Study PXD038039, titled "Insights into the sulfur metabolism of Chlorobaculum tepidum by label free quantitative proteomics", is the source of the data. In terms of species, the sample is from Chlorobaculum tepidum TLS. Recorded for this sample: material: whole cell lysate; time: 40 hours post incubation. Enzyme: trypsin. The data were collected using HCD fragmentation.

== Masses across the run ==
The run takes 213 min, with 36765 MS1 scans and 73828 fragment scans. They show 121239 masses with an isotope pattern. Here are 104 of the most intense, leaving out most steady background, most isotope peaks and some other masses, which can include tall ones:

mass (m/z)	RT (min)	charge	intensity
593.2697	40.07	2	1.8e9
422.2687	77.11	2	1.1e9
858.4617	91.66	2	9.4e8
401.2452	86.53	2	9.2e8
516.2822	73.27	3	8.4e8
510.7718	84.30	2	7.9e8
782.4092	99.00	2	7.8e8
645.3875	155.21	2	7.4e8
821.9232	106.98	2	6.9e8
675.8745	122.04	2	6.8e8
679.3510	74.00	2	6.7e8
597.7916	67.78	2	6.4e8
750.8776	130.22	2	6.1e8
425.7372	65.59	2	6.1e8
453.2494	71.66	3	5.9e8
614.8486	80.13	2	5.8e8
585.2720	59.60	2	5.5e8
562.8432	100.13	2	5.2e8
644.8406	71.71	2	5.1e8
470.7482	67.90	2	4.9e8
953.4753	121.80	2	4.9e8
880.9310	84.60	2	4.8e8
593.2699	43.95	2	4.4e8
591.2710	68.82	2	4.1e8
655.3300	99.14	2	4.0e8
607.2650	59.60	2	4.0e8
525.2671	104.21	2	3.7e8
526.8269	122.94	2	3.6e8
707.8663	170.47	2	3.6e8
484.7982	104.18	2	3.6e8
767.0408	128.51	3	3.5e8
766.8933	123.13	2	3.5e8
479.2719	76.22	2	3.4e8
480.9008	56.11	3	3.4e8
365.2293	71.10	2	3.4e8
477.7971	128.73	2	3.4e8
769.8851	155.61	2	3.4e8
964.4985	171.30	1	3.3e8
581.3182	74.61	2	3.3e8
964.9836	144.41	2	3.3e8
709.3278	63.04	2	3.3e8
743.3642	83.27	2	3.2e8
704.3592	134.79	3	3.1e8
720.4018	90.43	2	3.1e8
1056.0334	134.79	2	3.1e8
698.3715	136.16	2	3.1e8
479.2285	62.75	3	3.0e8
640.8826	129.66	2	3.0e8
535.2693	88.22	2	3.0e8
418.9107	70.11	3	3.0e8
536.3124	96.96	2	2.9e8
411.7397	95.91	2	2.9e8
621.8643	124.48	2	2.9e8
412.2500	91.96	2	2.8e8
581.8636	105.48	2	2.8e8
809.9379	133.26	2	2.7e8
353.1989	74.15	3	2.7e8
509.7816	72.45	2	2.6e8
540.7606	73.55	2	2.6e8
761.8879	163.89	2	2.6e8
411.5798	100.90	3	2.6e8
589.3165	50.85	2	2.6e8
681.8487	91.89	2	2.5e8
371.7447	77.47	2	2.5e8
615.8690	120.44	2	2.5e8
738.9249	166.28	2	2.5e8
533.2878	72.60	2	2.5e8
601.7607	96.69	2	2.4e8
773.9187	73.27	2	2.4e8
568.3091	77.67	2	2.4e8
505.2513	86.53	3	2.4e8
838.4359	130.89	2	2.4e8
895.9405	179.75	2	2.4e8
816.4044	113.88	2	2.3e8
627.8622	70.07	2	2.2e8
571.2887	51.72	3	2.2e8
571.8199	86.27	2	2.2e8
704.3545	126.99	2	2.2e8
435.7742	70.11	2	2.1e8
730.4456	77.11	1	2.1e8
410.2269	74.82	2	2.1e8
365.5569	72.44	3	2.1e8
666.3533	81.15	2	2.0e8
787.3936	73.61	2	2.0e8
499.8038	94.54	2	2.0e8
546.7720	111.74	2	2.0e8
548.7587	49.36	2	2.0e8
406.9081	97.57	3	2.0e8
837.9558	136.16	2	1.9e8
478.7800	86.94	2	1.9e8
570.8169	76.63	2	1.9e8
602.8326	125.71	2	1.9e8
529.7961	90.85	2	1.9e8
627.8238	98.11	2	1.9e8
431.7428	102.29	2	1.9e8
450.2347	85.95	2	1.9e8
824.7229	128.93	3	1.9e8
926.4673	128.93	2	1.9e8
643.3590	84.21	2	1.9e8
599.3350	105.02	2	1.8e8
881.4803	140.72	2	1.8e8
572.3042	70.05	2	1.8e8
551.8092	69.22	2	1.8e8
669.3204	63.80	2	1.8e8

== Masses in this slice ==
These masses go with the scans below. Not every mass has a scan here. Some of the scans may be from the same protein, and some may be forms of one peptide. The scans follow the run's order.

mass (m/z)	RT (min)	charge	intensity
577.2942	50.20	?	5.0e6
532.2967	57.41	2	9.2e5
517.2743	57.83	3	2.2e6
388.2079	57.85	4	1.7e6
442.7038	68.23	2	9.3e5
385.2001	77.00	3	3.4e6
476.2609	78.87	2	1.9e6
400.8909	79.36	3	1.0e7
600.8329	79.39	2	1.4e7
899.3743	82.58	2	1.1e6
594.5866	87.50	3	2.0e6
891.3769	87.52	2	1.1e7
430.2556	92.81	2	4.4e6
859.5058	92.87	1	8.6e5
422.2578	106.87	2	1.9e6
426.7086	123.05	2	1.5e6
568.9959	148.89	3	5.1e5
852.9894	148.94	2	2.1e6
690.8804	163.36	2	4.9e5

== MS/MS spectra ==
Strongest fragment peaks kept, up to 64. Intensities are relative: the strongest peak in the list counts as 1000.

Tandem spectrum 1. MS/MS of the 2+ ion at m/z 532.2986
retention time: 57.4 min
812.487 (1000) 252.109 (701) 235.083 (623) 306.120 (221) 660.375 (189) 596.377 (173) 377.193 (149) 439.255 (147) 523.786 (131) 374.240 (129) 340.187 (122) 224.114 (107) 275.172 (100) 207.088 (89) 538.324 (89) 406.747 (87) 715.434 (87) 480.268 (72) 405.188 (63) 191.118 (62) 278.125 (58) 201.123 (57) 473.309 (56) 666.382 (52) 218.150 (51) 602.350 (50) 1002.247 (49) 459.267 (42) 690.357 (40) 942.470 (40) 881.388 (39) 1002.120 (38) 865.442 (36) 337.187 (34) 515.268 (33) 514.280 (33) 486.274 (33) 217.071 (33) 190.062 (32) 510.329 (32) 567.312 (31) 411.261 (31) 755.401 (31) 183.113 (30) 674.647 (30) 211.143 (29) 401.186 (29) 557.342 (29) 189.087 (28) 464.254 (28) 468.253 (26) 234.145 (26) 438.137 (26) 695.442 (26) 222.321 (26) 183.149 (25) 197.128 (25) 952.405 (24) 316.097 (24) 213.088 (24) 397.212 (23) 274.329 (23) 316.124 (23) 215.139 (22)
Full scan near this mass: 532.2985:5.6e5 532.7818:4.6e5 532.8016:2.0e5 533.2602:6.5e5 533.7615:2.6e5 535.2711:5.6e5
Putative peptide: NHPIEVVGAK - almost certain, 99%
Source protein: Ketol-acid reductoisomerase (NADP(+)) (ilvC, Q8KER7)
Labelled peaks: [(812.487, "y8"), (252.109, "b2"), (235.083, "b2-NH3"), (439.255, "internal PIEV"), (523.786, "parent-NH3++"), (374.240, "y4"), (340.187, "internal PIE"), (224.114, "a2"), (275.172, "y3"), (538.324, "internal PIEVV"), (406.747, "y8++"), (715.434, "y7"), (201.123, "y2-NH3"), (473.309, "y5"), (218.150, "y2"), (602.350, "y6"), (690.357, "b6"), (211.143, "internal PI"), (183.149, "internal PI-CO")]

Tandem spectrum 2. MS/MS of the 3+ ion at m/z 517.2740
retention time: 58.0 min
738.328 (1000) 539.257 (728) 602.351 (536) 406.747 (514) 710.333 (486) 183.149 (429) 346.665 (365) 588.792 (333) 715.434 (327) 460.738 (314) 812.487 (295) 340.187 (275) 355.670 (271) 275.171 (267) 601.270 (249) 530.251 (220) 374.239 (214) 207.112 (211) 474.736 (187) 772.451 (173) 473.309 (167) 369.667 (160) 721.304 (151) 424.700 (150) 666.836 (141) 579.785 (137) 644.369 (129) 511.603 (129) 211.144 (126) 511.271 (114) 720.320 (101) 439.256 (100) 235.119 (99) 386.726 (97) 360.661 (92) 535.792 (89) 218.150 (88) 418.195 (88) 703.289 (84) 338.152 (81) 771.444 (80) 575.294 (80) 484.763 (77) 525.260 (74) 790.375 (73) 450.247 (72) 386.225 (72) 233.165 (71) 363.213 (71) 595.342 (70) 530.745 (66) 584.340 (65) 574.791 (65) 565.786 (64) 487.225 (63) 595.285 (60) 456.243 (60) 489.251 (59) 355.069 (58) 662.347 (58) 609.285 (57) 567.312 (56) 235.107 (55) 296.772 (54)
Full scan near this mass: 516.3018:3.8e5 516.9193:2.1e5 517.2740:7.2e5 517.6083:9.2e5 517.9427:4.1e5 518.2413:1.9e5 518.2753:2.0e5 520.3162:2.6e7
Relative to scan 1, this peptide measures about 486.22 Da heavier. Recurring here: scan 1's y2, y3, y4, y5, y6, y7, y8 and y8++. Shifted by that mass: that scan's b2 to 738.328 (b6 here).
Putative peptide: ESNRNHPIEVVGAK - almost certain, 99%
Source protein: Ketol-acid reductoisomerase (NADP(+)) (ilvC, Q8KER7)
Labelled peaks: [(738.328, "b6"), (539.257, "b9++"), (602.351, "y6"), (406.747, "y8++"), (710.333, "a6"), (183.149, "internal PI-CO"), (588.792, "b10++"), (715.434, "y7"), (812.487, "y8"), (340.187, "internal PIE"), (275.171, "y3"), (601.270, "b5"), (530.251, "b9-H2O++"), (374.239, "y4"), (474.736, "b8++"), (473.309, "y5"), (369.667, "b6++"), (721.304, "b6-NH3"), (666.836, "b12++"), (579.785, "b10-H2O++"), (511.603, "parent-NH3+++"), (211.144, "internal PI"), (511.271, "parent-H2O+++"), (720.320, "b6-H2O"), (439.256, "internal PIEV"), (235.119, "internal HP"), (360.661, "b6-H2O++"), (218.150, "y2"), (418.195, "b7++"), (595.342, "internal PIEVVG"), (530.745, "b9-NH3++"), (584.340, "y6-H2O"), (487.225, "b4")]

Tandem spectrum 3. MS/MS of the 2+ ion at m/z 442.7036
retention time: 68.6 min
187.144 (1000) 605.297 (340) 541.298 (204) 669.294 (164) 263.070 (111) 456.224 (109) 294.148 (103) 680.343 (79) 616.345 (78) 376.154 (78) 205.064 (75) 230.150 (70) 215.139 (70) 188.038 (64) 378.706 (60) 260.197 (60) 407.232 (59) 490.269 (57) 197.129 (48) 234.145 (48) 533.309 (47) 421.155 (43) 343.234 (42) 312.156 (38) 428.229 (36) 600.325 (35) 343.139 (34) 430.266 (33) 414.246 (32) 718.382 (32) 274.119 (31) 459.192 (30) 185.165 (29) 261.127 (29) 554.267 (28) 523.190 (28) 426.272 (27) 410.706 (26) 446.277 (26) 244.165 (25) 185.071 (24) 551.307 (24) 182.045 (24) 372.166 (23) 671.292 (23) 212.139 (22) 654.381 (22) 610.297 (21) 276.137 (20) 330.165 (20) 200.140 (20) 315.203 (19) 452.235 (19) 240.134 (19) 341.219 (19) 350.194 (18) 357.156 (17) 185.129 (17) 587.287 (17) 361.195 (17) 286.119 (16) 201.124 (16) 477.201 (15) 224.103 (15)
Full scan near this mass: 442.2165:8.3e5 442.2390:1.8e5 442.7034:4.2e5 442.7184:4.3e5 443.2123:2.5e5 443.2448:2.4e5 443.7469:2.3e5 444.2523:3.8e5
Putative peptide: GM(+15.99)M(+15.99)SWLK - highly likely, 90%
Source protein: Ketol-acid reductoisomerase (NADP(+)) (ilvC, Q8KER7)
Labelled peaks: [(680.343, "y5"), (616.345, "y5-CH4SO"), (205.064, "b2"), (260.197, "y2"), (533.309, "y4"), (410.706, "parent-CH4SO++"), (446.277, "y3")]
Further peaks fit a co-eluting peptide: TIDM(+15.99)LM(+15.99)K, charge 2, m/z 442.22; its peaks: b2 215.139, y2 294.148, b3 330.165, y3 407.232, b4 477.201, y4 554.267, y5 669.294

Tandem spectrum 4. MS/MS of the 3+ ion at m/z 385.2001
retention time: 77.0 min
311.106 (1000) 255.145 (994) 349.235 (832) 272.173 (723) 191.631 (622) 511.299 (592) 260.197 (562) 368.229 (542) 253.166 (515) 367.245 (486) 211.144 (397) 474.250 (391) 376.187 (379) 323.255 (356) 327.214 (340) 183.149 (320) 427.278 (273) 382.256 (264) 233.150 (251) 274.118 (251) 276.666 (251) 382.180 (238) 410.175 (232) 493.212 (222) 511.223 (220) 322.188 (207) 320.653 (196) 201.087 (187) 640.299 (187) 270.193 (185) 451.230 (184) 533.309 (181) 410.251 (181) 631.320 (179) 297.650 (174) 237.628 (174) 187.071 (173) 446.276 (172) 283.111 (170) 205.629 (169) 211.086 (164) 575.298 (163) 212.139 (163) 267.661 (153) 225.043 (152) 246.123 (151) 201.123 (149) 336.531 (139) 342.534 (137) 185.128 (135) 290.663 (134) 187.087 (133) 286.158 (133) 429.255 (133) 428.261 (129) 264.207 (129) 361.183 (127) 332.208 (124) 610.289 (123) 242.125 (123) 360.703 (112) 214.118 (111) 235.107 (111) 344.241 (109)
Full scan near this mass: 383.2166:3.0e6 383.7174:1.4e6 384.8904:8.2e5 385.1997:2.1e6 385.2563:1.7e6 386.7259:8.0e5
Compared with scan 3, this peptide measures about 269.19 Da heavier. Shared peaks include that scan's y2, y3 and y4. Moved by the same mass: that scan's b2 to 474.250 (b4 here).
Putative peptide: LRGM(+15.99)M(+15.99)SWLK - almost certain, 99%
Source protein: Ketol-acid reductoisomerase (NADP(+)) (ilvC, Q8KER7)
Labelled peaks: [(260.197, "y2"), (253.166, "b2-NH3"), (474.250, "b4"), (327.214, "b3"), (270.193, "b2"), (533.309, "y4"), (410.251, "b4-CH4SO"), (237.628, "b4++"), (446.276, "y3")]

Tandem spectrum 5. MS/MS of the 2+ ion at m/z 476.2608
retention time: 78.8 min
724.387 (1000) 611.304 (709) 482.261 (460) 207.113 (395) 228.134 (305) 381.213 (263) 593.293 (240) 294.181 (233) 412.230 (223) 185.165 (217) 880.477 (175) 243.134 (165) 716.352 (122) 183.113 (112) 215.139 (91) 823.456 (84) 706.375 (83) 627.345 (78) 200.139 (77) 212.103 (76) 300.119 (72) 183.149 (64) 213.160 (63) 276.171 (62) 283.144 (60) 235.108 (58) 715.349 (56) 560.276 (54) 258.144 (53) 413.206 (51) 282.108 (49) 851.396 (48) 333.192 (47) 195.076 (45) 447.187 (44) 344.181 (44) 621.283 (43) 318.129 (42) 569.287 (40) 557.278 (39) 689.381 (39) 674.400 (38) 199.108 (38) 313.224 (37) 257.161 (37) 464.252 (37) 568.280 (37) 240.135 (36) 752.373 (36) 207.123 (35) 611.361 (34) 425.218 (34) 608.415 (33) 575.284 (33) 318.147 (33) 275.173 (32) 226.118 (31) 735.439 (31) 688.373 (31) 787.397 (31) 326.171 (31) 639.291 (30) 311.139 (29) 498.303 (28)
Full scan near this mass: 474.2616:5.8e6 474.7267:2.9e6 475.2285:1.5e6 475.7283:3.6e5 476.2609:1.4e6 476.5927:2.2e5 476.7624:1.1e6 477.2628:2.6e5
Putative peptide: AGVIETSFK - almost certain, 99%
Source protein: Ketol-acid reductoisomerase (NADP(+)) (ilvC, Q8KER7)
Labelled peaks: [(724.387, "y6"), (611.304, "y5"), (482.261, "y4"), (207.113, "internal SF-CO"), (228.134, "b3"), (381.213, "y3"), (593.293, "y5-H2O"), (294.181, "y2"), (412.230, "y7++"), (185.165, "internal VI-CO"), (880.477, "y8"), (243.134, "internal IE"), (215.139, "internal IE-CO"), (823.456, "y7"), (706.375, "y6-H2O"), (200.139, "a3"), (300.119, "internal ETS-H2O"), (213.160, "internal VI"), (276.171, "y2-H2O"), (235.108, "internal SF"), (344.181, "internal IET"), (318.129, "internal ETS"), (464.252, "y4-H2O"), (787.397, "b8-H2O"), (326.171, "internal IET-H2O")]

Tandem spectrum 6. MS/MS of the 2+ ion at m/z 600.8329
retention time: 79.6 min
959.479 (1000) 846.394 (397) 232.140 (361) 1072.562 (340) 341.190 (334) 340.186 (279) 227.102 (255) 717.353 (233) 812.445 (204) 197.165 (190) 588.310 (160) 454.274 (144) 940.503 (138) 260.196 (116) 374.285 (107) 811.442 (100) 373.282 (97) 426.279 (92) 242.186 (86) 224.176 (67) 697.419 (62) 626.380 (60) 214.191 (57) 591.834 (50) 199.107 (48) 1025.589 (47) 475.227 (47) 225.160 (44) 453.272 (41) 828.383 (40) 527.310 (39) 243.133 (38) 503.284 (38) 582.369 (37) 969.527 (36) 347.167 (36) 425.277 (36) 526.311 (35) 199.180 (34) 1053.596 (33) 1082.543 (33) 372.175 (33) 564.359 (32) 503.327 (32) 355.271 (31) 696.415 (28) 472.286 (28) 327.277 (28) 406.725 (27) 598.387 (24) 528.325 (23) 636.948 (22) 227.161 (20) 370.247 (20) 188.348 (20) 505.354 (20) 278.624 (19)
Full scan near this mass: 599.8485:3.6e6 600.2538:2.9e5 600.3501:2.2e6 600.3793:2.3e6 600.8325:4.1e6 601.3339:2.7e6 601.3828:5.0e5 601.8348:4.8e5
Putative peptide: KILEEIQDGR - almost certain, 99%
Source protein: Ketol-acid reductoisomerase (NADP(+)) (ilvC, Q8KER7)
Labelled peaks: [(959.479, "y8"), (846.394, "y7"), (232.140, "y2"), (1072.562, "y9"), (717.353, "y6"), (588.310, "y5"), (242.186, "b2"), (224.176, "b2-H2O"), (214.191, "a2"), (475.227, "y4"), (225.160, "b2-NH3"), (828.383, "y7-H2O"), (243.133, "internal LE"), (969.527, "b8"), (347.167, "y3"), (372.175, "internal LEE"), (355.271, "b3"), (327.277, "a3")]
Further peaks fit a co-eluting peptide: RIAANVADQLK, charge 2, m/z 599.85; its peaks: y2 260.196, y4 503.284, b5 526.311, b7 696.415, b8 811.442

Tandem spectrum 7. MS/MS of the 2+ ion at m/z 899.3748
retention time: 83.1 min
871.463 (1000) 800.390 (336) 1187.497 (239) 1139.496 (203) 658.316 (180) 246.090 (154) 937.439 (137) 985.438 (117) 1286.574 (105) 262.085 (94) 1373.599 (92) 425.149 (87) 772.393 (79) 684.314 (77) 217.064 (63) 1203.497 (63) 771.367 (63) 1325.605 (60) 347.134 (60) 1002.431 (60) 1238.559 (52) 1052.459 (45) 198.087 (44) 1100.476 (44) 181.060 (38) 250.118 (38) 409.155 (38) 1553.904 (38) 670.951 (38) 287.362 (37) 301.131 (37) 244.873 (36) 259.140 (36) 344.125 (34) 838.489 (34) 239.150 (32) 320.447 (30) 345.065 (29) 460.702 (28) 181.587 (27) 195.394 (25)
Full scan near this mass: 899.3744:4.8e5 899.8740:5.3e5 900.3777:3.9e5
Putative peptide: M(+15.99)NYSVSDTAEYGGMTR - highly likely, 90%
Source protein: Ketol-acid reductoisomerase (NADP(+)) (ilvC, Q8KER7)
Labelled peaks: [(1187.497, "y11"), (246.090, "internal GGM"), (985.438, "y9"), (1286.574, "y12"), (262.085, "b2"), (1373.599, "y13"), (425.149, "b3"), (684.314, "y6"), (198.087, "b2-CH4SO"), (1100.476, "y10"), (409.155, "internal YGGM"), (259.140, "y2-NH3")]

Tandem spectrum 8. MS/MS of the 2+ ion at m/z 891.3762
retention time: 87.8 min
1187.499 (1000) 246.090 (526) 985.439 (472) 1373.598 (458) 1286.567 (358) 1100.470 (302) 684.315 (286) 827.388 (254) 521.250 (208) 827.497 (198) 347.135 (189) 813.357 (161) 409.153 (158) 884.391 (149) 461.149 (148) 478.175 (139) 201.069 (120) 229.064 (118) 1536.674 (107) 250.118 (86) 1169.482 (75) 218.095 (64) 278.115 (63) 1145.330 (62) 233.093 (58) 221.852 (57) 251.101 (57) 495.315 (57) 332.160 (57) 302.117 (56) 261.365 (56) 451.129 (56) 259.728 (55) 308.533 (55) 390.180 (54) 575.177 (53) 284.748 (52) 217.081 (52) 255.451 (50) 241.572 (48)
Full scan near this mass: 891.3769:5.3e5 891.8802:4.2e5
Relative to scan 7, the neutral mass is about 16.00 Da lighter. The peaks in common include scan 7's y6, y9, y10, y11, y12 and y13. Moved by the same mass: that scan's b2 to 246.090, b3 to 409.153.
Putative peptide: MNYSVSDTAEYGGMTR - almost certain, 99%
Source protein: Ketol-acid reductoisomerase (NADP(+)) (ilvC, Q8KER7)
Labelled peaks: [(1187.499, "y11"), (246.090, "b2"), (985.439, "y9"), (1373.598, "y13"), (1286.567, "y12"), (1100.470, "y10"), (684.315, "y6"), (521.250, "y5"), (347.135, "internal GGMT"), (813.357, "y7"), (409.153, "b3"), (884.391, "y8"), (478.175, "b4-H2O"), (229.064, "b2-NH3"), (1536.674, "y14"), (250.118, "internal NY-CO"), (1169.482, "y11-H2O"), (218.095, "a2"), (278.115, "internal NY"), (233.093, "internal YS-H2O"), (251.101, "internal YS"), (390.180, "y3-NH3"), (217.081, "internal DT")]

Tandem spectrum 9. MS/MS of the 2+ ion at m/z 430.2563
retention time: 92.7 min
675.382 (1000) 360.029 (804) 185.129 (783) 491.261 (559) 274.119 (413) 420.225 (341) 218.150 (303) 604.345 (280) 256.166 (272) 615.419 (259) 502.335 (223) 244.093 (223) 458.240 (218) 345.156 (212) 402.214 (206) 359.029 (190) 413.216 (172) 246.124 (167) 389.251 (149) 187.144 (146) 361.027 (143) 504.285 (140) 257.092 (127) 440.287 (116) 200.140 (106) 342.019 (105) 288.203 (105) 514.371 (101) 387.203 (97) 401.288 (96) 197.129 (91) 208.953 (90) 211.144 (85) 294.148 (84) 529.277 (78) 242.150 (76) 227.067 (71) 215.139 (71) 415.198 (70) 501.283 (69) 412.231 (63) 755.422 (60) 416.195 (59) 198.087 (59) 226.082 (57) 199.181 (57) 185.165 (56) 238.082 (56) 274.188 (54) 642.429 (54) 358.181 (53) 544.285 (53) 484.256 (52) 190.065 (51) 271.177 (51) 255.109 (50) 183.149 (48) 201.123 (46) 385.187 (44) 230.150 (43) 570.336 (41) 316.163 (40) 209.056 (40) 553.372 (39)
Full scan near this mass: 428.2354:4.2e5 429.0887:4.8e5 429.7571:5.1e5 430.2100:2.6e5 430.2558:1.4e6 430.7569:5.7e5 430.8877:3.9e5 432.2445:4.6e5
Putative peptide: AIALAW(+15.99)AK - highly likely, 90%
Source protein: Ketol-acid reductoisomerase (NADP(+)) (ilvC, Q8KER7)
Labelled peaks: [(675.382, "y6"), (185.129, "b2"), (491.261, "y4"), (420.225, "y3"), (218.150, "y2"), (604.345, "y5"), (256.166, "b3"), (458.240, "internal ALAW(+15.99)"), (345.156, "internal AW(+15.99)A"), (402.214, "y3-H2O"), (440.287, "b5"), (200.140, "y2-H2O"), (387.203, "internal LAW(+15.99)"), (201.123, "y2-NH3")]

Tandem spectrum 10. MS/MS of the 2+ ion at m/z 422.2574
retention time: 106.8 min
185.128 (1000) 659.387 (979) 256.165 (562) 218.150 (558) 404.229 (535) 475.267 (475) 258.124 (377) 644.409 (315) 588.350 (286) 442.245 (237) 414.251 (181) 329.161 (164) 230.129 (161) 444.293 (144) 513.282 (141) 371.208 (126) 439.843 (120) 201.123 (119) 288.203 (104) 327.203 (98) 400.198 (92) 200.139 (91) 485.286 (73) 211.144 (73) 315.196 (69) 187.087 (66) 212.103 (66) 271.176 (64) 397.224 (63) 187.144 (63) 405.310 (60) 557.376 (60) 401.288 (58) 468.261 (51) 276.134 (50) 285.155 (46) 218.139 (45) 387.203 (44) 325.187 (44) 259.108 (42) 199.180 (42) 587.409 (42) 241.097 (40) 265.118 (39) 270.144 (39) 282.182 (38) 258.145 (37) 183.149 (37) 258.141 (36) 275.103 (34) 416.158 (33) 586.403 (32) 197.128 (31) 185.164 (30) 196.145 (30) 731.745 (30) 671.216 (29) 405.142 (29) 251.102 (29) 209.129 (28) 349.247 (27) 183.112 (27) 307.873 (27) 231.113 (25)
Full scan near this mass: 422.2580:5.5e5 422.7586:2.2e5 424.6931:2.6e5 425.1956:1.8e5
Relative to scan 9, this peptide measures about 16.00 Da lighter. Shared peaks include scan 9's b2, b3 and y2. Moved by the same mass: scan 9's y3 to 404.229, y4 to 475.267, y5 to 588.350, y6 to 659.387.
Putative peptide: AIALAWAK - almost certain, 99%
Source protein: Ketol-acid reductoisomerase (NADP(+)) (ilvC, Q8KER7)
Labelled peaks: [(185.128, "b2"), (659.387, "y6"), (256.165, "b3"), (218.150, "y2"), (404.229, "y3"), (475.267, "y4"), (258.124, "internal AW"), (588.350, "y5"), (442.245, "internal ALAW"), (329.161, "internal AWA"), (230.129, "internal AW-CO"), (371.208, "internal LAW"), (201.123, "y2-NH3"), (200.139, "y2-H2O"), (387.203, "y3-NH3")]

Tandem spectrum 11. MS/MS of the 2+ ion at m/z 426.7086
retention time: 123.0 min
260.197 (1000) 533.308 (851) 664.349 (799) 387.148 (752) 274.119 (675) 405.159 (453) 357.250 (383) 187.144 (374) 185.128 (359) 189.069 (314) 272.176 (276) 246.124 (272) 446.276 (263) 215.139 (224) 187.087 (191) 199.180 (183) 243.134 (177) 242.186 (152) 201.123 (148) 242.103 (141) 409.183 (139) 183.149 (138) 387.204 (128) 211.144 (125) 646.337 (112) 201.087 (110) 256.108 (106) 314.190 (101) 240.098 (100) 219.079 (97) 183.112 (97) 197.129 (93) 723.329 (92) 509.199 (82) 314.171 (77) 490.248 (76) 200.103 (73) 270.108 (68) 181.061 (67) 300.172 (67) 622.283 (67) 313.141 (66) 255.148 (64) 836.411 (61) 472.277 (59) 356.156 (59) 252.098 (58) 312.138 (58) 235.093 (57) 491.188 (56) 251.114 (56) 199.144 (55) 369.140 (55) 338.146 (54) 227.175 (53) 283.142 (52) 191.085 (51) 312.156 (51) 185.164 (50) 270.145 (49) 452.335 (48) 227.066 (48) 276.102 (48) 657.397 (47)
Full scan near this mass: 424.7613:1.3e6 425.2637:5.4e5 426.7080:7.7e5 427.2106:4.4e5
Compared with scan 3, the neutral mass is about 31.99 Da lighter. Shared peaks include that scan's y2, y3 and y4.
Putative peptide: GMMSWLK - highly likely, 95%
Source protein: Ketol-acid reductoisomerase (NADP(+)) (ilvC, Q8KER7)
Labelled peaks: [(260.197, "y2"), (533.308, "y4"), (664.349, "y5"), (387.148, "internal MSW-H2O"), (405.159, "internal MSW"), (189.069, "b2"), (446.276, "y3"), (242.186, "y2-H2O"), (387.204, "internal SWL"), (646.337, "y5-H2O")]

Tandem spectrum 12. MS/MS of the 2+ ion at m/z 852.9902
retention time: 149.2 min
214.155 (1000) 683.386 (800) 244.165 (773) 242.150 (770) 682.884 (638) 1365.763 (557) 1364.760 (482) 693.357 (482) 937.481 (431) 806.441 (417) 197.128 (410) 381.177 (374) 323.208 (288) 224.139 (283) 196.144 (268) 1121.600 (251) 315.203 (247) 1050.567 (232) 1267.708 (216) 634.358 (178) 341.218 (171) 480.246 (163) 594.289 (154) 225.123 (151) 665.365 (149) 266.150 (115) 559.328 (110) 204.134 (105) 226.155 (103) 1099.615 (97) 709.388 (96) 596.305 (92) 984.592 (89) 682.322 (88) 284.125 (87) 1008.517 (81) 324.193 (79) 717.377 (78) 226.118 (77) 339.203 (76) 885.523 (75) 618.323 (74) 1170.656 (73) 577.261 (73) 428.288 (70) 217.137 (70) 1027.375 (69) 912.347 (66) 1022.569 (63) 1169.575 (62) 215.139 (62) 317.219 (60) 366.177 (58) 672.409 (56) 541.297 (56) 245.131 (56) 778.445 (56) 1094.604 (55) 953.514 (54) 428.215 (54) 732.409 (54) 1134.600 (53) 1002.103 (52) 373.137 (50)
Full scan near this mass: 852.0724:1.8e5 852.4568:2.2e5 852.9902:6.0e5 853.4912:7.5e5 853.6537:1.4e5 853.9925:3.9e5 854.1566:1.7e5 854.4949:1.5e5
Putative peptide: QIVPPADVNVIMIAPK - almost certain, 99%
Source protein: Ketol-acid reductoisomerase (NADP(+)) (ilvC, Q8KER7)
Labelled peaks: [(214.155, "a2"), (683.386, "y13++ isotope"), (244.165, "y2"), (242.150, "b2"), (682.884, "y13++"), (1365.763, "y13 isotope"), (1364.760, "y13"), (197.128, "internal VP"), (381.177, "internal PPAD"), (323.208, "b3-H2O"), (224.139, "b2-H2O"), (315.203, "y3"), (1267.708, "y12"), (634.358, "y12++"), (341.218, "b3"), (480.246, "internal PPADV"), (594.289, "internal PPADVN"), (225.123, "b2-NH3"), (266.150, "internal PPA"), (559.328, "y5"), (226.155, "y2-H2O"), (1099.615, "y10"), (596.305, "internal PADVNV"), (984.592, "y9"), (284.125, "internal PAD"), (324.193, "b3-NH3"), (885.523, "y8"), (1170.656, "y11"), (428.288, "y4"), (217.137, "internal IM-CO"), (672.409, "y6"), (245.131, "internal IM"), (428.215, "internal DVNV")]

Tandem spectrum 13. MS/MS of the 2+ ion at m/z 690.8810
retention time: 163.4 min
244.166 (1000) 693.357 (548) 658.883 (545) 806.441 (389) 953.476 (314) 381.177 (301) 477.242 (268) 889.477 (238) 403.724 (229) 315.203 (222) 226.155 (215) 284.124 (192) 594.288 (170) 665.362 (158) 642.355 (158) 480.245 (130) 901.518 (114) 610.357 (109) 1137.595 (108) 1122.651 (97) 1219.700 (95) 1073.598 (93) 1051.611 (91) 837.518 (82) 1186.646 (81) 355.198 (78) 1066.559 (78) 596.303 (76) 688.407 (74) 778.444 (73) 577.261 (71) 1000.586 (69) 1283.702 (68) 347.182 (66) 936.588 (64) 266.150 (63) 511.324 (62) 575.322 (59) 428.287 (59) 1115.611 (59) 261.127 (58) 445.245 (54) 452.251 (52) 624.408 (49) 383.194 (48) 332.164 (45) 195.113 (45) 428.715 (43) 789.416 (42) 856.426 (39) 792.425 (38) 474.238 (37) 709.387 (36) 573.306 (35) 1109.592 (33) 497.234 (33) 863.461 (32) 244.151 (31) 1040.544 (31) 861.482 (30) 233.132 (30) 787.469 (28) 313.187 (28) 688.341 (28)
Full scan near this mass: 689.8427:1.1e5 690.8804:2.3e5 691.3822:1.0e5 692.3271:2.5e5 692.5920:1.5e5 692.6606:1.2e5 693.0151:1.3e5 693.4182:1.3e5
Against scan 12, this peptide measures about 324.22 Da lighter. Recurring here: scan 12's y2, y3 and y4.
Putative peptide: PPADVNVIM(+15.99)IAPK - almost certain, 99%
Source protein: Ketol-acid reductoisomerase (NADP(+)) (ilvC, Q8KER7)
Labelled peaks: [(244.166, "y2"), (693.357, "b7"), (658.883, "parent-CH4SO++"), (806.441, "b8"), (953.476, "b9"), (381.177, "b4"), (889.477, "b9-CH4SO"), (315.203, "y3"), (226.155, "y2-H2O"), (284.124, "internal PAD"), (594.288, "b6"), (665.362, "a7"), (642.355, "y12++"), (480.245, "b5"), (901.518, "y8"), (610.357, "y12-CH4SO++"), (1137.595, "b11"), (1122.651, "y11-CH4SO"), (1219.700, "y12-CH4SO"), (1073.598, "b11-CH4SO"), (1051.611, "y10-CH4SO"), (837.518, "y8-CH4SO"), (1186.646, "y11"), (1066.559, "b10"), (596.303, "internal PADVNV"), (688.407, "y6"), (778.444, "a8"), (577.261, "b6-NH3"), (1000.586, "y9"), (1283.702, "y12"), (936.588, "y9-CH4SO"), (266.150, "b3"), (511.324, "y5-CH4SO"), (575.322, "y5"), (428.287, "y4"), (1115.611, "y10"), (261.127, "internal IM(+15.99)"), (445.245, "internal IM(+15.99)IA"), (452.251, "a5"), (624.408, "y6-CH4SO"), (383.194, "internal PADV"), (332.164, "internal M(+15.99)IA"), (195.113, "b2"), (789.416, "b8-NH3"), (474.238, "internal NVIM(+15.99)"), (497.234, "internal PADVN"), (233.132, "internal IM(+15.99)-CO"), (787.469, "y7"), (313.187, "internal VNV")]

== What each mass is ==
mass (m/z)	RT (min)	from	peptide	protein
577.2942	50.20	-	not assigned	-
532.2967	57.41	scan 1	NHPIEVVGAK	ilvC
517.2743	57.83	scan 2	ESNRNHPIEVVGAK	ilvC
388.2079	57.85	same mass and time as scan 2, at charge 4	ESNRNHPIEVVGAK	ilvC
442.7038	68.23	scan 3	GM(+15.99)M(+15.99)SWLK	ilvC
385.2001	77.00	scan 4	LRGM(+15.99)M(+15.99)SWLK	ilvC
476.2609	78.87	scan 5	AGVIETSFK	ilvC
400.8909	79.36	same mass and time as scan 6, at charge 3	KILEEIQDGR	ilvC
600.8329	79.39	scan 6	KILEEIQDGR	ilvC
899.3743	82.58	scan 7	M(+15.99)NYSVSDTAEYGGMTR	ilvC
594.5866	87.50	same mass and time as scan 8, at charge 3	MNYSVSDTAEYGGMTR	ilvC
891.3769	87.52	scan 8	MNYSVSDTAEYGGMTR	ilvC
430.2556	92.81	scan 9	AIALAW(+15.99)AK	ilvC
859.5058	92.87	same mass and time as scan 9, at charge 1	AIALAW(+15.99)AK	ilvC
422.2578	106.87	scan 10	AIALAWAK	ilvC
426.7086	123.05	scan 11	GMMSWLK	ilvC
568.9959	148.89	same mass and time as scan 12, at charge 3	QIVPPADVNVIMIAPK	ilvC
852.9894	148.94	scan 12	QIVPPADVNVIMIAPK	ilvC
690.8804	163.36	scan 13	PPADVNVIM(+15.99)IAPK	ilvC

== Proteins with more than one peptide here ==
- Scans 1, 2, 3, 4, 5, 6, 7, 8, 9, 10, 11, 12 and 13: 10 peptides of Ketol-acid reductoisomerase (NADP(+)) (ilvC, Q8KER7). These scans cover residues 115-130, 162-169, 176-184, 246-261, 276-285 and 306-328 of its 330 residues.